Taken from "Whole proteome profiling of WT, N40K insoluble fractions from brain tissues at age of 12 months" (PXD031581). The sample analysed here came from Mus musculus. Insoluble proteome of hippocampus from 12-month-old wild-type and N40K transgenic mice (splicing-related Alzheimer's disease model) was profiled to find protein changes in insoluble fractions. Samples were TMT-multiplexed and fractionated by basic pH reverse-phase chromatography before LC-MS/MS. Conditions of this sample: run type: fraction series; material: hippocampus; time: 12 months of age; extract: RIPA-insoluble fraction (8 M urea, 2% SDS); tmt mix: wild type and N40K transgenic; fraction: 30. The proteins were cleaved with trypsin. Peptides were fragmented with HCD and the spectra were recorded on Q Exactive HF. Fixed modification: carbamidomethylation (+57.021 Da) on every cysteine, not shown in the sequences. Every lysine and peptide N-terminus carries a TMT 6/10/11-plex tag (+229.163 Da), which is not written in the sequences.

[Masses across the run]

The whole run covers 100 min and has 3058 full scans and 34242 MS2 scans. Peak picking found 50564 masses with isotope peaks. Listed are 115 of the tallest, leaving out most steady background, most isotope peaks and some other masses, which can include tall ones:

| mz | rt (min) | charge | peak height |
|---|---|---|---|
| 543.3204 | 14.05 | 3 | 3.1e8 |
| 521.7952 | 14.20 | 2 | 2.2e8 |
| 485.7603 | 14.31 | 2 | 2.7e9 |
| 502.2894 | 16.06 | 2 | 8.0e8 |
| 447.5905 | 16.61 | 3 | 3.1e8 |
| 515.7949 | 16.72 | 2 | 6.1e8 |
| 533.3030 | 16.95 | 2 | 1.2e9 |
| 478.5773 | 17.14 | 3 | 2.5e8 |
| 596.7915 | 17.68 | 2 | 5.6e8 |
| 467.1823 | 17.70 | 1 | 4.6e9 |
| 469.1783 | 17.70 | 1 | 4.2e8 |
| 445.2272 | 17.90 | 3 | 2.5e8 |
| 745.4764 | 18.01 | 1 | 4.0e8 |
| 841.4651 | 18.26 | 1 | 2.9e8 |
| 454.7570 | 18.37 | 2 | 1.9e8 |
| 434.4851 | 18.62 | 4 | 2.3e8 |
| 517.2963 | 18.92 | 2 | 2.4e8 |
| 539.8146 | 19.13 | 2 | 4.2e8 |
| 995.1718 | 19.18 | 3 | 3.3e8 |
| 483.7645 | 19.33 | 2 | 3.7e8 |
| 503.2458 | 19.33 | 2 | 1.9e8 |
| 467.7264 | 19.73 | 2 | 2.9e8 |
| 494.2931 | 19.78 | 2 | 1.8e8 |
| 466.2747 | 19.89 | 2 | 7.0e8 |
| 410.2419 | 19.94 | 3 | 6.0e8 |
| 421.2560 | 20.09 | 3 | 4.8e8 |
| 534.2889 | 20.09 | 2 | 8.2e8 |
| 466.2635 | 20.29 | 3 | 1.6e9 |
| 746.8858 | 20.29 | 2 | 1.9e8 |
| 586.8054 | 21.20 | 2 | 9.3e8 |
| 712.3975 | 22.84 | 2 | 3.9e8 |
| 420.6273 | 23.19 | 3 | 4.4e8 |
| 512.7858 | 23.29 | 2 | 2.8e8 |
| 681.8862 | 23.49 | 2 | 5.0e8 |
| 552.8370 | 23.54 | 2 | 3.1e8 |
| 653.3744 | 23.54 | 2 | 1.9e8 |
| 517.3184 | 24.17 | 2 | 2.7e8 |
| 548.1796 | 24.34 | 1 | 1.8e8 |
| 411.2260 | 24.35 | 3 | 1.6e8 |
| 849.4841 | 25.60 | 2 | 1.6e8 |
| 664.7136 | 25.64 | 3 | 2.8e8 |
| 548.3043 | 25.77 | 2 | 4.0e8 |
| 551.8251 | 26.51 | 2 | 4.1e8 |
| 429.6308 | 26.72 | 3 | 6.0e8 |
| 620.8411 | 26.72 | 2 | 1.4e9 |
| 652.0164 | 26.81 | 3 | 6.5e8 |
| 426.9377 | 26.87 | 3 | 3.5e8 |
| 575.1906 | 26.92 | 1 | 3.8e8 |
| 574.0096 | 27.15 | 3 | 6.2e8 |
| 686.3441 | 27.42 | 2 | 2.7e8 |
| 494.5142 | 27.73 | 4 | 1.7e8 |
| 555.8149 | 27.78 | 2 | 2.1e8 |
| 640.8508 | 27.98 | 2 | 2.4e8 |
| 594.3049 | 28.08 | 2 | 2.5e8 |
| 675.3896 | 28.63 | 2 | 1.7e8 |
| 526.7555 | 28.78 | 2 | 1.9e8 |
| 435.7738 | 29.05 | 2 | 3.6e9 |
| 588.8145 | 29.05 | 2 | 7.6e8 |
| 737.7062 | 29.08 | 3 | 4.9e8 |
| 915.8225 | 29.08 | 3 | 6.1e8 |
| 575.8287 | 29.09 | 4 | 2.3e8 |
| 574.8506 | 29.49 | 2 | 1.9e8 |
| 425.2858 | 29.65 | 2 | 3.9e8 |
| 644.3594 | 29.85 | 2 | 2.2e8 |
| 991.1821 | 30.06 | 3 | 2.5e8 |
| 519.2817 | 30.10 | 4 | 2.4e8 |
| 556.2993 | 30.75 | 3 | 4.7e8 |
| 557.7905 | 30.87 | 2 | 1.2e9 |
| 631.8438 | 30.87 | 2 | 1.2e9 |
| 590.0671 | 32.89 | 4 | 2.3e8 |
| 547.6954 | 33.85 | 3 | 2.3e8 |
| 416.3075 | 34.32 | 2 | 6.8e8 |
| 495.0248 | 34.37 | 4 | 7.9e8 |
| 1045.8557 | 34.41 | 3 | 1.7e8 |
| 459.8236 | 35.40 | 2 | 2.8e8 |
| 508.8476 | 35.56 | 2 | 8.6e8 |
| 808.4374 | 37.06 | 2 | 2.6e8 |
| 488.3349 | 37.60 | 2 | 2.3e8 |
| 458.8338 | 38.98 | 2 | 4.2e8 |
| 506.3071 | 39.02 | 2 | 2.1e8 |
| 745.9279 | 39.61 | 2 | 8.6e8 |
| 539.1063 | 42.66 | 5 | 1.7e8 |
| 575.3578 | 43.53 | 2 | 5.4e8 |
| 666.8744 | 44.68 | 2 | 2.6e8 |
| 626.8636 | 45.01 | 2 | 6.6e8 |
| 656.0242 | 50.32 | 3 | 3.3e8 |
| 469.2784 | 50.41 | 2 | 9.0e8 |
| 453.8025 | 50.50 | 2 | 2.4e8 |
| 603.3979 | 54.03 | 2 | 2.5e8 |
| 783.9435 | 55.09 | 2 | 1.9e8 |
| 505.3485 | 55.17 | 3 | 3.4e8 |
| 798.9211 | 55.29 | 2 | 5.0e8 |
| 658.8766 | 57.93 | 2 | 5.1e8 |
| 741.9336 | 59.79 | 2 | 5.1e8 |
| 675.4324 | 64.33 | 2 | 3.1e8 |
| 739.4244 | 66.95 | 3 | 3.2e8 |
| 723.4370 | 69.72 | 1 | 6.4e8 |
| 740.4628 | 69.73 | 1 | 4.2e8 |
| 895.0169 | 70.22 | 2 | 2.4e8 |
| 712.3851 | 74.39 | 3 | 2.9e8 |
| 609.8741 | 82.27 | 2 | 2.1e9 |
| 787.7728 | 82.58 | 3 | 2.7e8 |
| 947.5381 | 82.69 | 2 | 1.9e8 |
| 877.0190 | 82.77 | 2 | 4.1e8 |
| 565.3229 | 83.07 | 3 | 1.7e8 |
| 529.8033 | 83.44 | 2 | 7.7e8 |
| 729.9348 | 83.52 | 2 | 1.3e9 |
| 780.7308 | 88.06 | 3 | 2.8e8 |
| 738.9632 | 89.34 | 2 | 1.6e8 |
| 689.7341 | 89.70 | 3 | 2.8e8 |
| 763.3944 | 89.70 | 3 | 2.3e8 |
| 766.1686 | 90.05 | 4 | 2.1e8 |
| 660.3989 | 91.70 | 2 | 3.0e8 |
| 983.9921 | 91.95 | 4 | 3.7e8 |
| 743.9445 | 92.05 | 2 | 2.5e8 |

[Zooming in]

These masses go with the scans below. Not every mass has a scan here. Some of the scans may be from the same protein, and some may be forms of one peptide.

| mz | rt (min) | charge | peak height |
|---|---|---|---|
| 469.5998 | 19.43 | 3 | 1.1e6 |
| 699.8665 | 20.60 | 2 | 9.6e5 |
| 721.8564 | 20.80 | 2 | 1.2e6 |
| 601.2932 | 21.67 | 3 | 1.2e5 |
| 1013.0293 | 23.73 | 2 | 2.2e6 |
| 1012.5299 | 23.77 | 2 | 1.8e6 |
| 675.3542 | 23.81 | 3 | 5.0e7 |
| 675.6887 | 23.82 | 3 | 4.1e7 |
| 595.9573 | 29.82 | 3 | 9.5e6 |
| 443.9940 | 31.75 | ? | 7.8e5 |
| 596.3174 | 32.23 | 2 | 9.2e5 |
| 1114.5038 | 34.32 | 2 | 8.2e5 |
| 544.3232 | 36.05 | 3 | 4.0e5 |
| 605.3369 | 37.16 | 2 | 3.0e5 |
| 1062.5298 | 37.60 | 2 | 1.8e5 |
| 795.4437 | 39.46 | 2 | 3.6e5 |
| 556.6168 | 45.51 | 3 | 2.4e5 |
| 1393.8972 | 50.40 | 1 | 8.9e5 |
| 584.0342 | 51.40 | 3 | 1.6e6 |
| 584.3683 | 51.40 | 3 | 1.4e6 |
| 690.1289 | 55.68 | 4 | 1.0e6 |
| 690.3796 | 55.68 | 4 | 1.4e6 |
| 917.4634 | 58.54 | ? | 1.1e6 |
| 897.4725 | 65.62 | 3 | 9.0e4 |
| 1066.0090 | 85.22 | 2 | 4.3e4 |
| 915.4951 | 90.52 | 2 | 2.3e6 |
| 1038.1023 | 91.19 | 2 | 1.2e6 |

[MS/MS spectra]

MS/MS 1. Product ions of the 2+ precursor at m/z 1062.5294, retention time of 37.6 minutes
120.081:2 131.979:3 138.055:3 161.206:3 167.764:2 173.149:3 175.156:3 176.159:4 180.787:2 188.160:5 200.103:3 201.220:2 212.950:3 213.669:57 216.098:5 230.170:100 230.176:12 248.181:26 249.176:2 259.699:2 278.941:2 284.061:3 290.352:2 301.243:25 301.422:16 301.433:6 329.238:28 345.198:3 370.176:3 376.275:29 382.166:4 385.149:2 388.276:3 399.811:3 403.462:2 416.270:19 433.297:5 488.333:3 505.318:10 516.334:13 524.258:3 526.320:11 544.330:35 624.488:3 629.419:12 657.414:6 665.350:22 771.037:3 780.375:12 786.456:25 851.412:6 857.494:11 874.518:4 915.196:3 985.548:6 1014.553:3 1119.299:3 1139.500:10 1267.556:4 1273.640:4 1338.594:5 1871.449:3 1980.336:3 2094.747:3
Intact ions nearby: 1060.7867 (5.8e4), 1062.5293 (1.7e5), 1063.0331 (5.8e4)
Assignment: VSQIEAQCQADCEK
Probability correct: 99%
Could also be: none close
Assignments:
376.28 y1
505.32 y2
665.35 y3
780.38 y4
851.41 y5
1139.50 y7
1267.56 y8
1338.59 y9
329.24 b1
416.27 b2
544.33 b3
657.41 b4
786.46 b5
857.49 b6
985.55 b7
1273.64 b9
526.32 b3-H2O
301.24 a1
388.28 a2
516.33 a3
629.42 a4
200.10 internal-AQ
216.10 internal-SQ
230.17 tag ion

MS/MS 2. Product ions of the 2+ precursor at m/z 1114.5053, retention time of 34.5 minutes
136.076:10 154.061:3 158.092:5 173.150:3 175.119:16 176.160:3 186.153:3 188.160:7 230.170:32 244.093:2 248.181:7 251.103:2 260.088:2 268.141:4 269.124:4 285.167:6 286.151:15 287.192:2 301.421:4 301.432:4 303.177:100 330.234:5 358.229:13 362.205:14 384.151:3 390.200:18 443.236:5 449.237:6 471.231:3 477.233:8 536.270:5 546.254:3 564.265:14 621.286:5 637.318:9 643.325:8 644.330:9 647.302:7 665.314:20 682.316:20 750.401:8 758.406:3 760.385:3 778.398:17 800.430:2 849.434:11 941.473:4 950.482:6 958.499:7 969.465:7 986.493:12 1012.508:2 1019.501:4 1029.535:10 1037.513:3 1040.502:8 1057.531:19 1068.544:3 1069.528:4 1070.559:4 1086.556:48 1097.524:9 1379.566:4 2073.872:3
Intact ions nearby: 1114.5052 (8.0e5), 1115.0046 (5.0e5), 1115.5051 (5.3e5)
Assignment: CSSTLATSYSSGDYTDQR
Probability correct: 99%
Could also be: none close
Assignments:
175.12 y1
303.18 y2
682.32 y5
1379.57 y12
390.20 b1
477.23 b2
564.27 b3
665.31 b4
778.40 b5
849.43 b6
950.48 b7
1037.51 b8
158.09 y1-NH3
285.17 y2-H2O
286.15 y2-NH3
546.25 b3-H2O
647.30 b4-H2O
760.39 b5-H2O
1019.50 b8-H2O
362.21 a1
449.24 a2
536.27 a3
637.32 a4
750.40 a5
244.09 internal-DQ
251.10 internal-SY
260.09 internal-SGD
136.08 Y immonium
230.17 tag ion

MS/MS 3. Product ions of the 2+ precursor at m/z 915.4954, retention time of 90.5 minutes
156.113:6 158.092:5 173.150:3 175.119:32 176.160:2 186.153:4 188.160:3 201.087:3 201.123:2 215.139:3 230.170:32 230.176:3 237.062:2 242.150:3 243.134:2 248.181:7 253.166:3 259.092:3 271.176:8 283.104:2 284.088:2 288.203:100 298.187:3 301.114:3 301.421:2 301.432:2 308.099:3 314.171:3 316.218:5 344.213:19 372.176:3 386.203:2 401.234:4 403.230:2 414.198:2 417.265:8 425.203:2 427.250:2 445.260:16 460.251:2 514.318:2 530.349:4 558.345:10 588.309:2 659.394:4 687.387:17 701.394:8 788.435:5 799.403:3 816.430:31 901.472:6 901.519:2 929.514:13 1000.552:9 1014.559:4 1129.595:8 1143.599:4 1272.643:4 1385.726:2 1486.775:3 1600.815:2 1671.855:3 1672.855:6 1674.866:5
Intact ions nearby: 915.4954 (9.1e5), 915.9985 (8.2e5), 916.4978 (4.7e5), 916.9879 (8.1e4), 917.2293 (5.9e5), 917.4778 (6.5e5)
Assignment: NTLEEIAELQGDIR
Probability correct: 99%
Could also be: none close
Assignments:
175.12 y1
288.20 y2
403.23 y3
460.25 y4
588.31 y5
701.39 y6
901.47 y8
1014.56 y9
1143.60 y10
1272.64 y11
1385.73 y12
1486.78 y13
344.21 b1
445.26 b2
558.35 b3
687.39 b4
816.43 b5
929.51 b6
1000.55 b7
1129.60 b8
158.09 y1-NH3
271.18 y2-NH3
386.20 y3-NH3
427.25 b2-H2O
799.40 b5-NH3
316.22 a1
417.27 a2
530.35 a3
659.39 a4
788.44 a5
901.52 a6
201.09 internal-AE
215.14 internal-TL
242.15 internal-LQ
243.13 internal-LE
259.09 internal-EE
301.11 internal-QGD
314.17 internal-EIA
372.18 internal-LEE
414.20 internal-LQGD
230.17 tag ion

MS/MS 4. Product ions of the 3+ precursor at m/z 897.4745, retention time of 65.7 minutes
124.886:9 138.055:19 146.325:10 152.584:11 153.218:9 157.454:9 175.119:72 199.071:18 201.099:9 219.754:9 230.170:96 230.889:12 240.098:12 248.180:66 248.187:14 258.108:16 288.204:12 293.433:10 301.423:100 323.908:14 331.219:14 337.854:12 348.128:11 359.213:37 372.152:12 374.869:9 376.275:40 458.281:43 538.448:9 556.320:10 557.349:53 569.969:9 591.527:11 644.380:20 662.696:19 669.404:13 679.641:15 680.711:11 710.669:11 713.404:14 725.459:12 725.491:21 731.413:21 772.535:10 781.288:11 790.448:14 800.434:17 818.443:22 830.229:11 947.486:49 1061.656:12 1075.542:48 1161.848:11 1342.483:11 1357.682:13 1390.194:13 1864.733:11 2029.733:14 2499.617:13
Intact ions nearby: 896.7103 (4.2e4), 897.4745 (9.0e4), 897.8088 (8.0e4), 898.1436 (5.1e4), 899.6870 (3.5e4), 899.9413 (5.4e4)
Assignment: Q(deam)VVSSSEQLQSCQAEIIELRR
Probability correct: 99%
Could also be: none close
Assignments:
175.12 y1
331.22 y2
359.21 b1
458.28 b2
557.35 b3
644.38 b4
731.41 b5
818.44 b6
947.49 b7
1075.54 b8
556.32 y4-NH3
669.40 y5-NH3
1357.68 y11-NH3
713.40 b5-H2O
800.43 b6-H2O
790.45 a6
230.17 tag ion

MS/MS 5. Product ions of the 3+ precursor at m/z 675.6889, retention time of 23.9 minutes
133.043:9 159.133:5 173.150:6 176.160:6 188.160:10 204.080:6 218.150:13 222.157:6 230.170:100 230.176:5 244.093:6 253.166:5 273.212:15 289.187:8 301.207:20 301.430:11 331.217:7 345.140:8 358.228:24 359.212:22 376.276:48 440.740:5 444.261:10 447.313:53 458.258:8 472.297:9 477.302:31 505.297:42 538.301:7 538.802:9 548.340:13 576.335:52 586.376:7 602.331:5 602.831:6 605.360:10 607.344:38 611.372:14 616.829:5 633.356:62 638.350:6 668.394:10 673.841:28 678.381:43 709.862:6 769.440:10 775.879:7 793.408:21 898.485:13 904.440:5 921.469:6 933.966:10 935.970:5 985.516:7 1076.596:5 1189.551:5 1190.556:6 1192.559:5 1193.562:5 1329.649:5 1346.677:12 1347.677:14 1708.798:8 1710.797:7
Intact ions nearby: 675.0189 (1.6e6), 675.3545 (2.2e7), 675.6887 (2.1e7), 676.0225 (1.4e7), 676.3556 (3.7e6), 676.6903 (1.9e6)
Assignment: ELRGTESTQDACAK picked at isotope +1
Probability correct: 99%
Could also be: none close
Assignments:
376.28 y1
447.31 y2
607.34 y3
678.38 y4
793.41 y5
921.47 y6
359.21 b1
472.30 b2
458.26 b6^2+
1346.68 b10
673.84 b10^2+
904.44 y6-NH3
611.37 b3-NH3
668.39 b4-NH3
769.44 b5-NH3
898.49 b6-NH3
985.52 b7-NH3
1329.65 b10-NH3
331.22 a1
345.14 internal-TQD
133.04 C(cam) immonium
230.17 tag ion
1347.68 b10 isotope

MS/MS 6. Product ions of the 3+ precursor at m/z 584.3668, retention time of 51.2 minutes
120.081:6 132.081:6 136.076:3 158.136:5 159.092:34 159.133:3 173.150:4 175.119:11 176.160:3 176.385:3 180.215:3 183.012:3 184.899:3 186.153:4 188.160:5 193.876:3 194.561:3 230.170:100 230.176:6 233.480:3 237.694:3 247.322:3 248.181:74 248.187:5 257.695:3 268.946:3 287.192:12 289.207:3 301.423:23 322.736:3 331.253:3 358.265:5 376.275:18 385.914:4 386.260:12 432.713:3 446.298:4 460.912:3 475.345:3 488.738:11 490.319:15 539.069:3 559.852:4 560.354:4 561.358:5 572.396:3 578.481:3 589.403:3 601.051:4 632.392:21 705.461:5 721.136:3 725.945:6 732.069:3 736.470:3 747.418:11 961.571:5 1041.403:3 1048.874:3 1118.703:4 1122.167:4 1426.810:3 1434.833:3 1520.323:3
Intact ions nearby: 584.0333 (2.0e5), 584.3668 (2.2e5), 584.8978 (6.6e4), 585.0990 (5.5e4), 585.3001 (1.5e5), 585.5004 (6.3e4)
Assignment: GVKFIDAANK picked at isotope +1
Probability correct: 99%
Could also be: none close
Assignments:
376.28 y1
490.32 y2
561.36 y3
632.39 y4
747.42 y5
287.19 b1
386.26 b2
1118.70 b6
559.85 b6^2+
358.27 a2
120.08 F immonium
230.17 tag ion
560.35 b6^2+ isotope

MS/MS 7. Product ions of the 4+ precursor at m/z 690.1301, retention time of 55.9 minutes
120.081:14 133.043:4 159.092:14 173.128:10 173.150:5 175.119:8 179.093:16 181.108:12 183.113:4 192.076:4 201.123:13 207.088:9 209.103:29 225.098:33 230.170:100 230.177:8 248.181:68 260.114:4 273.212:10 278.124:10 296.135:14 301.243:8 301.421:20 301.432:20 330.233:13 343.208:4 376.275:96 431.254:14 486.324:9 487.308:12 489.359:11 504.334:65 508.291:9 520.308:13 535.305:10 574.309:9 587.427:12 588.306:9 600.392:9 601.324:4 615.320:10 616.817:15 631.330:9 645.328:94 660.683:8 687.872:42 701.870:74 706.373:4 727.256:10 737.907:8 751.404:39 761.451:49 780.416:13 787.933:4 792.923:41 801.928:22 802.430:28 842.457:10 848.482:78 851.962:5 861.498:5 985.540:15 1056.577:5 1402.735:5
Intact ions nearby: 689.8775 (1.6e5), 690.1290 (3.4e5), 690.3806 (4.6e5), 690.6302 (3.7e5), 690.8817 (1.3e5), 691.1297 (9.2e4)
Assignment: KCGGPGCGGLVTVAHSAWQK
Probability correct: 99%
Could also be: none close
Assignments:
376.28 y1
504.33 y2
761.45 y4
848.48 y5
985.54 y6
1056.58 y7
587.43 b1
861.50 b4
431.25 b4^2+
508.29 b6^2+
588.31 b7^2+
616.82 b8^2+
645.33 b9^2+
1402.74 b10
701.87 b10^2+
751.40 b11^2+
801.93 b12^2+
486.32 y2-H2O
487.31 y2-NH3
792.92 b12-H2O^2+
842.46 b13-H2O^2+
173.13 internal-VT-CO
181.11 internal-AH-CO
183.11 internal-VT-H2O
201.12 internal-VT
207.09 internal-HS-H2O
209.10 internal-AH
225.10 internal-HS
278.12 internal-AHS-H2O
296.14 internal-AHS
133.04 C(cam) immonium
159.09 W immonium
230.17 tag ion
802.43 b12^2+ isotope

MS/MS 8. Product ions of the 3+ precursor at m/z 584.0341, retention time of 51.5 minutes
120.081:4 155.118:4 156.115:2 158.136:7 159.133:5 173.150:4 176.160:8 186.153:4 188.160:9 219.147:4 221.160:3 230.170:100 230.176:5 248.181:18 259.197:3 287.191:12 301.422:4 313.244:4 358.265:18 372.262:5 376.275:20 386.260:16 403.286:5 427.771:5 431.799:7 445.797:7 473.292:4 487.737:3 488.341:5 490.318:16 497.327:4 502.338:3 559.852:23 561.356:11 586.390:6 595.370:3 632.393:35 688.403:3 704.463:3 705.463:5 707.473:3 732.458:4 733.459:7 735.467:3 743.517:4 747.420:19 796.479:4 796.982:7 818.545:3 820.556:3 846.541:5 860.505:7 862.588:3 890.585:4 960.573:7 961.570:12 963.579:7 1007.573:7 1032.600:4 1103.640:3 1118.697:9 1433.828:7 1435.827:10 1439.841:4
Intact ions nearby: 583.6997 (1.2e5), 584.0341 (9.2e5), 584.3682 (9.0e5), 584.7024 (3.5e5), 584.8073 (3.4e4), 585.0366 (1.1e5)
Assignment: GVKFIDAANK
Probability correct: 99%
Could also be: none close
Assignments:
376.28 y1
490.32 y2
561.36 y3
632.39 y4
747.42 y5
860.51 y6
1007.57 y7
732.46 y9^2+
287.19 b1
386.26 b2
743.52 b3
372.26 b3^2+
890.59 b4
445.80 b4^2+
502.34 b5^2+
1118.70 b6
559.85 b6^2+
595.37 b7^2+
473.29 y2-NH3
259.20 a1
358.27 a2
862.59 a4
120.08 F immonium
230.17 tag ion

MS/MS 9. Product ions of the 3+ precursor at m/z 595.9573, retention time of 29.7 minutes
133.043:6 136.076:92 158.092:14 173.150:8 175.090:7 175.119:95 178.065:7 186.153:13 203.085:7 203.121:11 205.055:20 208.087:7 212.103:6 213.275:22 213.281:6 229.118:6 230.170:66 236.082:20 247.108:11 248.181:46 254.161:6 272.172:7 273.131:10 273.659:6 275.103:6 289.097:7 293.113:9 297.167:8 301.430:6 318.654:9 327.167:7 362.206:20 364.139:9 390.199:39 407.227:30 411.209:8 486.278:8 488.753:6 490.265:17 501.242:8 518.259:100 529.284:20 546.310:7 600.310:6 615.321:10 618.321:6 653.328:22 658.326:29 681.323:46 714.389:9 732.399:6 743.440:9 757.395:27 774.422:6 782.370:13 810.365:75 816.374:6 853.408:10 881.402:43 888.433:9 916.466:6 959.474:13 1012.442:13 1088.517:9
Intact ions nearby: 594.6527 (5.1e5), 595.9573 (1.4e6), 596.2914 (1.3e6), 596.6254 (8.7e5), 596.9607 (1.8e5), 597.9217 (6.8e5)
Assignment: CQYEAMVETNRR
Probability correct: 99%
Could also be: none close
Assignments:
175.12 y1
546.31 y4
273.66 y4^2+
774.42 y6
488.75 y8^2+
390.20 b1
518.26 b2
681.32 b3
810.37 b4
881.40 b5
1012.44 b6
158.09 y1-NH3
529.28 y4-NH3
658.33 y5-NH3
757.40 y6-NH3
888.43 y7-NH3
959.47 y8-NH3
1088.52 y9-NH3
362.21 a1
490.27 a2
653.33 a3
782.37 a4
853.41 a5
175.09 internal-AM-CO
203.09 internal-AM
229.12 internal-VE
275.10 internal-YE-H2O
293.11 internal-YE
501.24 internal-ETNR
133.04 C(cam) immonium
136.08 Y immonium
230.17 tag ion

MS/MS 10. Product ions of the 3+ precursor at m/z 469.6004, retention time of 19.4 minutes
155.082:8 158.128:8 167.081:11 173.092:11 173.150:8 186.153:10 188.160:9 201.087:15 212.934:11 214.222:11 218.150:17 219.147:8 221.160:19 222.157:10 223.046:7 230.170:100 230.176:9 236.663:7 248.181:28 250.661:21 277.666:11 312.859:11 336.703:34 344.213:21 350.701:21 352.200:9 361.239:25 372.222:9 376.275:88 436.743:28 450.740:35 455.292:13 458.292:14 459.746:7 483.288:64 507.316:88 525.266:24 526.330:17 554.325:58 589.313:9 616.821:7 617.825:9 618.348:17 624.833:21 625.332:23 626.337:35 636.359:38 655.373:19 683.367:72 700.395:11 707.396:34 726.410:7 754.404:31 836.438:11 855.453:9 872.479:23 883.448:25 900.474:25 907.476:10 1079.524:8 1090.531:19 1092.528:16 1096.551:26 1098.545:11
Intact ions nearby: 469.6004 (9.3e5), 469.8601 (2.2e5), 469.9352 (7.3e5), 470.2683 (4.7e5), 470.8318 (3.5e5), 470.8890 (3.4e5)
Assignment: NRAEAEMK
Probability correct: 99%
Could also be: none close
Assignments:
376.28 y1
507.32 y2
636.36 y3
707.40 y4
836.44 y5
907.48 y6
344.21 b1
250.66 b2^2+
700.40 b4
350.70 b4^2+
900.47 b6
450.74 b6^2+
618.35 y3-H2O
483.29 b2-NH3
554.33 b3-NH3
277.67 b3-NH3^2+
683.37 b4-NH3
754.40 b5-NH3
883.45 b6-NH3
872.48 a6
173.09 internal-AE-CO
201.09 internal-AE
230.17 tag ion

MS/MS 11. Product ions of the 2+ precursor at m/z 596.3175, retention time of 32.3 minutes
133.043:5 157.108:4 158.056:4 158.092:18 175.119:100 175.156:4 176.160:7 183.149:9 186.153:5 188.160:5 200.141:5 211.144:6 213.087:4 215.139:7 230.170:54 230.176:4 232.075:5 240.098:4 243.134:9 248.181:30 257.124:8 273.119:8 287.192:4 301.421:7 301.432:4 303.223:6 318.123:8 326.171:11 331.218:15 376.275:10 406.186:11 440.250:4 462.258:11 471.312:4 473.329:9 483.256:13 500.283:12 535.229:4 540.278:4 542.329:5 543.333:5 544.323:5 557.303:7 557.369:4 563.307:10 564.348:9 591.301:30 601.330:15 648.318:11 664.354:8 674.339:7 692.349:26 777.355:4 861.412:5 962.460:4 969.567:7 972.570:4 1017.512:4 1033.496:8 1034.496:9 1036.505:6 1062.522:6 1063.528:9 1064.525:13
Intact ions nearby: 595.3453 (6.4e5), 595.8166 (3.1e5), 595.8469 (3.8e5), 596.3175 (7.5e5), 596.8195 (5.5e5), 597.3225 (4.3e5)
Assignment: TMETPLDR
Probability correct: 99%
Could also be: none close
Assignments:
175.12 y1
500.28 y4
601.33 y5
861.41 y7
331.22 b1
462.26 b2
591.30 b3
692.35 b4
1017.51 b7
157.11 y1-H2O
158.09 y1-NH3
273.12 y2-NH3
483.26 y4-NH3
674.34 b4-H2O
303.22 a1
563.31 a3
664.35 a4
183.15 internal-PL-CO
211.14 internal-PL
326.17 internal-PLD
230.17 tag ion

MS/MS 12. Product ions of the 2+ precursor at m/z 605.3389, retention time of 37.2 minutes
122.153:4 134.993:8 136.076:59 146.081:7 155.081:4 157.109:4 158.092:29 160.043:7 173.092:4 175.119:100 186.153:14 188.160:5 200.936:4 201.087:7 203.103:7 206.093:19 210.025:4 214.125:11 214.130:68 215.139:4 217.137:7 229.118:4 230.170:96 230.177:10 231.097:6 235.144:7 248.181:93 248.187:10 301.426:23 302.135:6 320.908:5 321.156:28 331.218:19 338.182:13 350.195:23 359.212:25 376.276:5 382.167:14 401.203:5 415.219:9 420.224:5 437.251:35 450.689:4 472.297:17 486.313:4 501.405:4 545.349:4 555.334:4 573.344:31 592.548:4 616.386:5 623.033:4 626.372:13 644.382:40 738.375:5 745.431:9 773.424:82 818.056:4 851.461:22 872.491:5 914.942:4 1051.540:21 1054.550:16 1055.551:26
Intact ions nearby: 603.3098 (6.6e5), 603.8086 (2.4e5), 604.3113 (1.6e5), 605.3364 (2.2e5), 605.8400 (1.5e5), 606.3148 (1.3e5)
Assignment: ELTAEVYR
Probability correct: 99%
Could also be: none close
Assignments:
175.12 y1
338.18 y2
437.25 y3
738.38 y6
851.46 y7
359.21 b1
472.30 b2
573.34 b3
644.38 b4
773.42 b5
872.49 b6
157.11 y1-H2O
158.09 y1-NH3
321.16 y2-NH3
420.22 y3-NH3
555.33 b3-H2O
626.37 b4-H2O
331.22 a1
545.35 a3
616.39 a4
745.43 a5
155.08 internal-TA-H2O
173.09 internal-TA
201.09 internal-AE
215.14 internal-LT
229.12 internal-EV
302.14 internal-TAE
401.20 internal-TAEV
415.22 internal-LTAE
136.08 Y immonium
230.17 tag ion

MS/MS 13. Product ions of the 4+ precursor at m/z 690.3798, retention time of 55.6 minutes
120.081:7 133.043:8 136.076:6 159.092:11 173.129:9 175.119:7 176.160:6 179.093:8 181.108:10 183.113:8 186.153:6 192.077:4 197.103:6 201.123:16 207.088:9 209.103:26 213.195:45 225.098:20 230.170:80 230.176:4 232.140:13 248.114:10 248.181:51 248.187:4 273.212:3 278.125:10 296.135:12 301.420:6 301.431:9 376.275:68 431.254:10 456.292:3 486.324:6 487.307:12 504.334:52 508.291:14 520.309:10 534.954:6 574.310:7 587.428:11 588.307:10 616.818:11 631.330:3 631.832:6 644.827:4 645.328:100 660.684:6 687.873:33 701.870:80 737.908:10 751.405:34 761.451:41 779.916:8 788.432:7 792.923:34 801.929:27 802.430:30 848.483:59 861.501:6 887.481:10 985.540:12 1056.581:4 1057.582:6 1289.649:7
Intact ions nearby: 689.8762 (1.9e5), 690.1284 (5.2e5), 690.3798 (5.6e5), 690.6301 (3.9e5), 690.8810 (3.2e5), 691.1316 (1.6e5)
Assignment: KCGGPGCGGLVTVAHSAWQK picked at isotope +1
Probability correct: 99%
Could also be: none close
Assignments:
376.28 y1
504.33 y2
761.45 y4
848.48 y5
985.54 y6
1056.58 y7
587.43 b1
861.50 b4
431.25 b4^2+
508.29 b6^2+
588.31 b7^2+
616.82 b8^2+
1289.65 b9
645.33 b9^2+
701.87 b10^2+
751.41 b11^2+
801.93 b12^2+
486.32 y2-H2O
487.31 y2-NH3
792.92 b12-H2O^2+
173.13 internal-VT-CO
181.11 internal-AH-CO
183.11 internal-VT-H2O
197.10 internal-HS-CO
201.12 internal-VT
207.09 internal-HS-H2O
209.10 internal-AH
225.10 internal-HS
278.13 internal-AHS-H2O
296.14 internal-AHS
133.04 C(cam) immonium
159.09 W immonium
230.17 tag ion
802.43 b12^2+ isotope
1057.58 y7 isotope

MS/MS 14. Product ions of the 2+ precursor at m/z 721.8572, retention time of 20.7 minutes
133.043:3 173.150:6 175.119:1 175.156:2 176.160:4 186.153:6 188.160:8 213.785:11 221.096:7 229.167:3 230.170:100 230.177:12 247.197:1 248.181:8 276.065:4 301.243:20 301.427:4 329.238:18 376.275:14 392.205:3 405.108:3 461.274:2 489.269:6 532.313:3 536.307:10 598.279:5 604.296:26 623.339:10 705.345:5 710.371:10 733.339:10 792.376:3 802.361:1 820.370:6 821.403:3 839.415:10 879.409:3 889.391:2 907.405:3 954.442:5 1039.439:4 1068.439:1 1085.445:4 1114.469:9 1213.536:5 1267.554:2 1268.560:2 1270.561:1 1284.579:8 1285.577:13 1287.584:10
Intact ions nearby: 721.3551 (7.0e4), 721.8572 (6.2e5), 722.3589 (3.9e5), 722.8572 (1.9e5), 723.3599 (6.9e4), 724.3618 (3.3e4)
Assignment: VCDESSCK
Probability correct: 99%
Could also be: none close
Assignments:
376.28 y1
536.31 y2
623.34 y3
710.37 y4
839.42 y5
954.44 y6
1114.47 y7
329.24 b1
489.27 b2
604.30 b3
733.34 b4
820.37 b5
907.41 b6
821.40 y5-H2O
802.36 b5-H2O
889.39 b6-H2O
301.24 a1
461.27 a2
705.35 a4
792.38 a5
879.41 a6
405.11 internal-CDE
133.04 C(cam) immonium
230.17 tag ion

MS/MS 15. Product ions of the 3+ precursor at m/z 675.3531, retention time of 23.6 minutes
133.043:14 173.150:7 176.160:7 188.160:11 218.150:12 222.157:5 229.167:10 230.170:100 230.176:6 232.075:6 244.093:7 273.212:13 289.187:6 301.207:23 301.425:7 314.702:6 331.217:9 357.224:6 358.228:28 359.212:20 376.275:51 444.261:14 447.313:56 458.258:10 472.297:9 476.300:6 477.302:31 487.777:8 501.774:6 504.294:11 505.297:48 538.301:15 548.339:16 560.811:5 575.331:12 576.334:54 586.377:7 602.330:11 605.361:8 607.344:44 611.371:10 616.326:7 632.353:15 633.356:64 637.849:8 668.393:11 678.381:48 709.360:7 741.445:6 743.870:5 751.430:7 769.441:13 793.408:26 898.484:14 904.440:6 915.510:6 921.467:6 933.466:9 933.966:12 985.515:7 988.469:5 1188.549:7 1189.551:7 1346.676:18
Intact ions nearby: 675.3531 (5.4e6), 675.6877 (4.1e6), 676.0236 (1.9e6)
Assignment: ELRGTESTQDACAK
Probability correct: 99%
Could also be: none close
Assignments:
376.28 y1
447.31 y2
607.34 y3
678.38 y4
793.41 y5
921.47 y6
359.21 b1
472.30 b2
314.70 b3^2+
915.51 b6
458.26 b6^2+
501.77 b7^2+
616.33 b9^2+
1346.68 b10
709.36 b11^2+
904.44 y6-NH3
611.37 b3-NH3
668.39 b4-NH3
769.44 b5-NH3
898.48 b6-NH3
985.52 b7-NH3
331.22 a1
133.04 C(cam) immonium
230.17 tag ion

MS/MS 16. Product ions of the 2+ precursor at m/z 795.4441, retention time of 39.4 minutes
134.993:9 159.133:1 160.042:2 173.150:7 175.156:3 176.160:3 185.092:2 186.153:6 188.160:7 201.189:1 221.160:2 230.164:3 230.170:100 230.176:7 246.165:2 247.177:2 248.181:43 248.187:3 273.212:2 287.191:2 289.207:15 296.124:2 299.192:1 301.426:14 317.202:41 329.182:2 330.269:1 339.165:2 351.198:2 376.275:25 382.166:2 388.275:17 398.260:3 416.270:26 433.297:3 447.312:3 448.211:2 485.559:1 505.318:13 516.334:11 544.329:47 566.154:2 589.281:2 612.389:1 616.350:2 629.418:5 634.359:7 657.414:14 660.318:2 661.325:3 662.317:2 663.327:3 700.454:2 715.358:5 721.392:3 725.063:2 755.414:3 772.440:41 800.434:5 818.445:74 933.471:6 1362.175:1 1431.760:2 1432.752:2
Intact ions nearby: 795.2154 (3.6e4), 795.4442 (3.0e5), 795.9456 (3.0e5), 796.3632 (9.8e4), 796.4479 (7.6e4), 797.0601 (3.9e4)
Assignment: SVQIDPSEQ(deam)K
Probability correct: 99%
Could also be: none close
Assignments:
376.28 y1
505.32 y2
634.36 y3
721.39 y4
818.45 y5
933.47 y6
317.20 b1
416.27 b2
544.33 b3
657.41 b4
772.44 b5
616.35 y3-H2O
800.43 y5-H2O
398.26 b2-H2O
755.41 b5-NH3
289.21 a1
388.28 a2
516.33 a3
629.42 a4
185.09 internal-PS
230.17 tag ion

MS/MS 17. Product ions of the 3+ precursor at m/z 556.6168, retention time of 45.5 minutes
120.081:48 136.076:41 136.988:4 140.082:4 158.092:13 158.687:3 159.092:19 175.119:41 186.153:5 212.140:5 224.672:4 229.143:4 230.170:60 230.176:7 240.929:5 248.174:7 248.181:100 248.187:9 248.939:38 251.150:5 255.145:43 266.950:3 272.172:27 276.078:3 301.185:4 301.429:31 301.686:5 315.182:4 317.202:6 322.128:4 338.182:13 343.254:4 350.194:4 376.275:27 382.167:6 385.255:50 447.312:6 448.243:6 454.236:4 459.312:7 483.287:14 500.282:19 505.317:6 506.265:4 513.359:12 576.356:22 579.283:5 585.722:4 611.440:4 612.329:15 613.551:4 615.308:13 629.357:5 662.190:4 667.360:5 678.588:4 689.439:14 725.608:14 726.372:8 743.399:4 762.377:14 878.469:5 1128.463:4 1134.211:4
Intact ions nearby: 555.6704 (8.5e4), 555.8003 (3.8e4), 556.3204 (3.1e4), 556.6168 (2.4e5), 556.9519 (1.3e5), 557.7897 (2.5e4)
Assignment: RNENYFDDIPR
Probability correct: 99%
Could also be: none close
Assignments:
175.12 y1
272.17 y2
385.26 y3
500.28 y4
615.31 y5
762.38 y6
629.36 b3
315.18 b3^2+
743.40 b4
158.09 y1-NH3
255.15 y2-NH3
483.29 b2-NH3
612.33 b3-NH3
726.37 b4-NH3
120.08 F immonium
136.08 Y immonium
230.17 tag ion

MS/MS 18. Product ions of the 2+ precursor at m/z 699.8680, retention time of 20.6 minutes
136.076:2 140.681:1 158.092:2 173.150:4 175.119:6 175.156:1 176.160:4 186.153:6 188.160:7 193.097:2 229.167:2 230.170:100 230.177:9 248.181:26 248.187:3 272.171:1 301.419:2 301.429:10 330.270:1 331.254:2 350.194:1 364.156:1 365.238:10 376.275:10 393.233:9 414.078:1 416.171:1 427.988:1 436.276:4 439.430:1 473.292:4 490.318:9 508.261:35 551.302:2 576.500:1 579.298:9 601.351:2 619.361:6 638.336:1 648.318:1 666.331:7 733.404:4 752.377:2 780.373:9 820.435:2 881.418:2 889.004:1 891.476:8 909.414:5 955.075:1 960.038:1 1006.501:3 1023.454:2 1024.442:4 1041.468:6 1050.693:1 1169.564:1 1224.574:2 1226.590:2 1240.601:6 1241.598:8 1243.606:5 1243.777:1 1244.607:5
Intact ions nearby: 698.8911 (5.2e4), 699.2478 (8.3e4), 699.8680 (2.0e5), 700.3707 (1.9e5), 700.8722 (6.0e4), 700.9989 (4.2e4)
Assignment: YDASNENK
Probability correct: 99%
Could also be: none close
Assignments:
376.28 y1
490.32 y2
619.36 y3
733.40 y4
820.44 y5
891.48 y6
1006.50 y7
393.23 b1
508.26 b2
579.30 b3
666.33 b4
780.37 b5
909.41 b6
1023.45 b7
473.29 y2-NH3
601.35 y3-H2O
648.32 b4-H2O
365.24 a1
551.30 a3
638.34 a4
752.38 a5
881.42 a6
136.08 Y immonium
230.17 tag ion

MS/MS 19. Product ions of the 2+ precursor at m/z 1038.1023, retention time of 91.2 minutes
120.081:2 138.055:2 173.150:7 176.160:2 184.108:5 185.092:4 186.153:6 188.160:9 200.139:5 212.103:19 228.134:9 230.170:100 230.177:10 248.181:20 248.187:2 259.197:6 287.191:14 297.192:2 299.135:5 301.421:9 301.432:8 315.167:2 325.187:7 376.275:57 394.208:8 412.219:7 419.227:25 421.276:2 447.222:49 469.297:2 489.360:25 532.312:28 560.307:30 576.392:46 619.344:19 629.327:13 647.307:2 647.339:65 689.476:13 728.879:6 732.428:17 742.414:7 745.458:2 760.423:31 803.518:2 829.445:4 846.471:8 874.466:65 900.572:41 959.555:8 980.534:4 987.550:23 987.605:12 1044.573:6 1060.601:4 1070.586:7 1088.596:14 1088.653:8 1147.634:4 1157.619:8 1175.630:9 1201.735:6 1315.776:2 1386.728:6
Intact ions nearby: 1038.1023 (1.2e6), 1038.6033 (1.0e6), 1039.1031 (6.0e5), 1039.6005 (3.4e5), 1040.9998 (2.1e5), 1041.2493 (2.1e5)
Assignment: GCLSLNLTSPNISLK
Probability correct: 99%
Could also be: none close
Assignments:
376.28 y1
489.36 y2
576.39 y3
689.48 y4
803.52 y5
900.57 y6
987.61 y7
1088.65 y8
1201.74 y9
1315.78 y10
287.19 b1
447.22 b2
560.31 b3
647.34 b4
760.42 b5
874.47 b6
987.55 b7
1088.60 b8
1175.63 b9
1386.73 b11
629.33 b4-H2O
742.41 b5-H2O
1070.59 b8-H2O
1157.62 b9-H2O
259.20 a1
419.23 a2
532.31 a3
619.34 a4
732.43 a5
846.47 a6
959.56 a7
1060.60 a8
1147.63 a9
184.11 internal-PN-CO
185.09 internal-SP
200.14 internal-LN-CO
212.10 internal-PN
228.13 internal-LN
299.14 internal-SPN
315.17 internal-SLN
325.19 internal-PNI
412.22 internal-SPNI
230.17 tag ion

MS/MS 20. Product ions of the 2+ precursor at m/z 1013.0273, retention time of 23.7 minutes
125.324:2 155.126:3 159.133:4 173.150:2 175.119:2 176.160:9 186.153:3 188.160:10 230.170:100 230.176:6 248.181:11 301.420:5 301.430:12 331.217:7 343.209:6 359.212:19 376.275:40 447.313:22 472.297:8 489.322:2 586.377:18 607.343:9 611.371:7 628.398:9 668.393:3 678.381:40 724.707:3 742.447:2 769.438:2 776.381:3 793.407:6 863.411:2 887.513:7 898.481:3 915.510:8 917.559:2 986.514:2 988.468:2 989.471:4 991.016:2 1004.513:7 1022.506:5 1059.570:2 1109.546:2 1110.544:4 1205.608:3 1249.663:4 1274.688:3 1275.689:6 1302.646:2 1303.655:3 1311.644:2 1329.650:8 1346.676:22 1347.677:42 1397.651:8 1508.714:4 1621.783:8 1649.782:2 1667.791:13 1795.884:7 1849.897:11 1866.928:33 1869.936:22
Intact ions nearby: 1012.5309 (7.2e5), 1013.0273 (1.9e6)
Assignment: ELRGTESTQDACAK picked at isotope +1
Probability correct: 98%
Could also be: none close
Assignments:
376.28 y1
447.31 y2
607.34 y3
678.38 y4
793.41 y5
1022.51 y7
1109.55 y8
359.21 b1
472.30 b2
628.40 b3
915.51 b6
1346.68 b10
776.38 y5-NH3
611.37 b3-NH3
668.39 b4-NH3
769.44 b5-NH3
898.48 b6-NH3
1329.65 b10-NH3
331.22 a1
887.51 a6
230.17 tag ion
1110.54 y8 isotope
1347.68 b10 isotope

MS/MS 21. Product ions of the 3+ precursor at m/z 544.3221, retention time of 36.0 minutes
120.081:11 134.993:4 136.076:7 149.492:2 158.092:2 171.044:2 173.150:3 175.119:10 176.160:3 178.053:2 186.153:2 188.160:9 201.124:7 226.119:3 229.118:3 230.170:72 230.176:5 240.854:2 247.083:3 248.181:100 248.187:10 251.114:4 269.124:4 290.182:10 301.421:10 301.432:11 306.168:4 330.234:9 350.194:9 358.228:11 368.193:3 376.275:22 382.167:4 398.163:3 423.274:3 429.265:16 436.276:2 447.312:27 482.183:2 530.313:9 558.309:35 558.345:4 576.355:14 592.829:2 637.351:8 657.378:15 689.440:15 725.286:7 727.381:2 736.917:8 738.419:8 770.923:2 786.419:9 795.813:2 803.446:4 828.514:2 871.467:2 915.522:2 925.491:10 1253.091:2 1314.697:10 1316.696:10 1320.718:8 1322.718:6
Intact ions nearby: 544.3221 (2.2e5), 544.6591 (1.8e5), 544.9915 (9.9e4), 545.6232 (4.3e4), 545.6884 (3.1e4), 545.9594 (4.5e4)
Assignment: QAEVERLEAK
Probability correct: 99%
Could also be: none close
Assignments:
376.28 y1
447.31 y2
576.36 y3
689.44 y4
423.27 y5^2+
358.23 b1
429.27 b2
558.31 b3
657.38 b4
786.42 b5
592.83 b8^2+
558.35 y3-H2O
828.51 y5-NH3
925.49 b6-NH3
330.23 a1
530.31 a3
230.17 tag ion

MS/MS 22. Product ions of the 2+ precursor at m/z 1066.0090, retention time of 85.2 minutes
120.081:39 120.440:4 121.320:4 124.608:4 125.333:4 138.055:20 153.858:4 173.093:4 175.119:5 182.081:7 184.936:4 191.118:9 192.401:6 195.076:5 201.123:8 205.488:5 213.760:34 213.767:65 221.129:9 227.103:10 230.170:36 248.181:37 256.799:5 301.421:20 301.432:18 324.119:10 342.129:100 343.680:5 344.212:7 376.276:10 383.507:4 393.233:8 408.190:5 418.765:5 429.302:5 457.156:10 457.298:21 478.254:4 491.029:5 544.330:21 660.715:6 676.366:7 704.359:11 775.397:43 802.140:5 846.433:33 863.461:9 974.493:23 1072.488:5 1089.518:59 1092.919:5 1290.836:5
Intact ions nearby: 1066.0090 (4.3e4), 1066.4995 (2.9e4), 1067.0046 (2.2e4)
Assignment: NISCAAQDPEDLSTFAY
Probability correct: 90%
Could also be: none close
Assignments:
182.08 y1
344.21 b1
457.30 b2
544.33 b3
704.36 b4
775.40 b5
846.43 b6
974.49 b7
1089.52 b8
1072.49 b8-NH3
429.30 a2
676.37 a4
324.12 internal-DPE-H2O
342.13 internal-DPE
457.16 internal-DPED
120.08 F immonium
230.17 tag ion

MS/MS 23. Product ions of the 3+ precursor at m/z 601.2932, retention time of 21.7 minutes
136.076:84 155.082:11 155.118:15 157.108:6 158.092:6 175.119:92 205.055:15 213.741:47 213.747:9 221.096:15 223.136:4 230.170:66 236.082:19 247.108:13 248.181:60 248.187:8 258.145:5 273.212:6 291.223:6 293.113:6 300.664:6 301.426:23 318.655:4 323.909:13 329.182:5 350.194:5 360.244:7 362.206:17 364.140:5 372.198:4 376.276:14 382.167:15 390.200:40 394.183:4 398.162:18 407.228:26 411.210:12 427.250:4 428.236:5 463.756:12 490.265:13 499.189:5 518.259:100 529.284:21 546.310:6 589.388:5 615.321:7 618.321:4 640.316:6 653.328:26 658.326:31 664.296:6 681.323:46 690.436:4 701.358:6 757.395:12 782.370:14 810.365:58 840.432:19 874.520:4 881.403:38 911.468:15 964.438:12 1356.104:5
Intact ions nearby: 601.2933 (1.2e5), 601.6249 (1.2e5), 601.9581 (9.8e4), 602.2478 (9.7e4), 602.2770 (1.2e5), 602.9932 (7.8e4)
Compared with scan 9, the neutral mass is about 16.01 Da heavier. Recurring here: scan 9's b1, b2, b3, b4, b5, y1 and y4.
Assignment: CQYEAM(ox)VETNRR
Probability correct: 90%
Could also be: none close
Assignments:
175.12 y1
223.14 y3^2+
546.31 y4
390.20 b1
518.26 b2
681.32 b3
810.37 b4
881.40 b5
157.11 y1-H2O
158.09 y1-NH3
427.25 y3-H2O
428.24 y3-NH3
529.28 y4-NH3
658.33 y5-NH3
757.40 y6-NH3
664.30 b3-NH3
964.44 b6-CH4SO
362.21 a1
490.27 a2
653.33 a3
782.37 a4
293.11 internal-YE
372.20 internal-TNR
136.08 Y immonium
230.17 tag ion

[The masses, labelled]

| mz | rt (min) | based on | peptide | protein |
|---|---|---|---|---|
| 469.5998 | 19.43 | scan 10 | NRAEAEMK | Tekt2 |
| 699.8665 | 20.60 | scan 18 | YDASNENK | a variant or close relative of Pcsk1 |
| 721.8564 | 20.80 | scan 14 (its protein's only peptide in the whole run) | VCDESSCK | Tmeff1 (rests on one peptide) |
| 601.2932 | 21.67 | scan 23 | CQYEAM(ox)VETNRR | Krt31 (or a close relative), a contaminant |
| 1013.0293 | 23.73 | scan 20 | ELRGTESTQDACAK picked at isotope +1 | Anks1b |
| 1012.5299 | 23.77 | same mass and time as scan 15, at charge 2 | ELRGTESTQDACAK | Anks1b |
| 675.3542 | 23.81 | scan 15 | ELRGTESTQDACAK | Anks1b |
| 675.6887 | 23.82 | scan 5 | ELRGTESTQDACAK picked at isotope +1 | Anks1b |
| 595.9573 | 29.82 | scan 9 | CQYEAMVETNRR | Krt31 (or a close relative), a contaminant |
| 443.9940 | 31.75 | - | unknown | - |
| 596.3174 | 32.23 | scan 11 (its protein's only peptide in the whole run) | TMETPLDR | Pcdh9 (rests on one peptide) |
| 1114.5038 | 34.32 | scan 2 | CSSTLATSYSSGDYTDQR | Pcsk1 |
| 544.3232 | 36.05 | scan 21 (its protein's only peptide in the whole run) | QAEVERLEAK | Cibar1 (or a close relative) (rests on one peptide) |
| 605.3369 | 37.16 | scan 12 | ELTAEVYR | Nin |
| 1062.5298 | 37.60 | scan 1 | VSQIEAQCQADCEK | Nin |
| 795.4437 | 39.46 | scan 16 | SVQIDPSEQ(deam)K | Anks1b |
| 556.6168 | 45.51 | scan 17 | RNENYFDDIPR | Anks1b |
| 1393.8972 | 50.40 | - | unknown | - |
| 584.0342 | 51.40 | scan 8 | GVKFIDAANK | Anks1b |
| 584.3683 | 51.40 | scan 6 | GVKFIDAANK picked at isotope +1 | Anks1b |
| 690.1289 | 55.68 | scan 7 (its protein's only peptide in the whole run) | KCGGPGCGGLVTVAHSAWQK | Lamb1 (rests on one peptide) |
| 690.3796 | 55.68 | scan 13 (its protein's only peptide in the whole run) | KCGGPGCGGLVTVAHSAWQK picked at isotope +1 | Lamb1 (rests on one peptide) |
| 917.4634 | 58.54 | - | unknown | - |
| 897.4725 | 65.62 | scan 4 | Q(deam)VVSSSEQLQSCQAEIIELRR | Krt31 (or a close relative), a contaminant |
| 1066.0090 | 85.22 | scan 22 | NISCAAQDPEDLSTFAY | Anks1b |
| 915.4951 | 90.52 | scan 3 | NTLEEIAELQGDIR | Tekt2 |
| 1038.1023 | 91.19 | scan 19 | GCLSLNLTSPNISLK | Tekt2 |

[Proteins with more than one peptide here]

- Scans 1 and 12: 2 peptides of Ninein (Nin, Q61043). These scans cover residues 807-820 and 1270-1277 of its 2113 residues.
- Scans 2 and 18: 2 peptides of Neuroendocrine convertase 1 (Pcsk1, P63239) or of its close relatives.
- Scans 3, 10 and 19: 3 peptides of Tektin-2 (Tekt2, Q922G7). These scans cover residues 188-202, 227-234 and 285-298 of its 430 residues.
- Scans 4, 9 and 23: 2 peptides of Keratin, type I cuticular Ha1 (Krt31, Q61765), a common contaminant. These scans cover residues 230-241 and 257-277 of its 416 residues. 1 of the peptides could also come from a close relative.
- Scans 5, 6, 8, 15, 16, 17, 20 and 22: 5 peptides of Ankyrin repeat and sterile alpha motif domain-containing protein 1B (Anks1b, Q8BIZ1). These scans cover residues 1002-1012, 1073-1086, 1112-1121, 1131-1147 and 1222-1231 of its 1259 residues.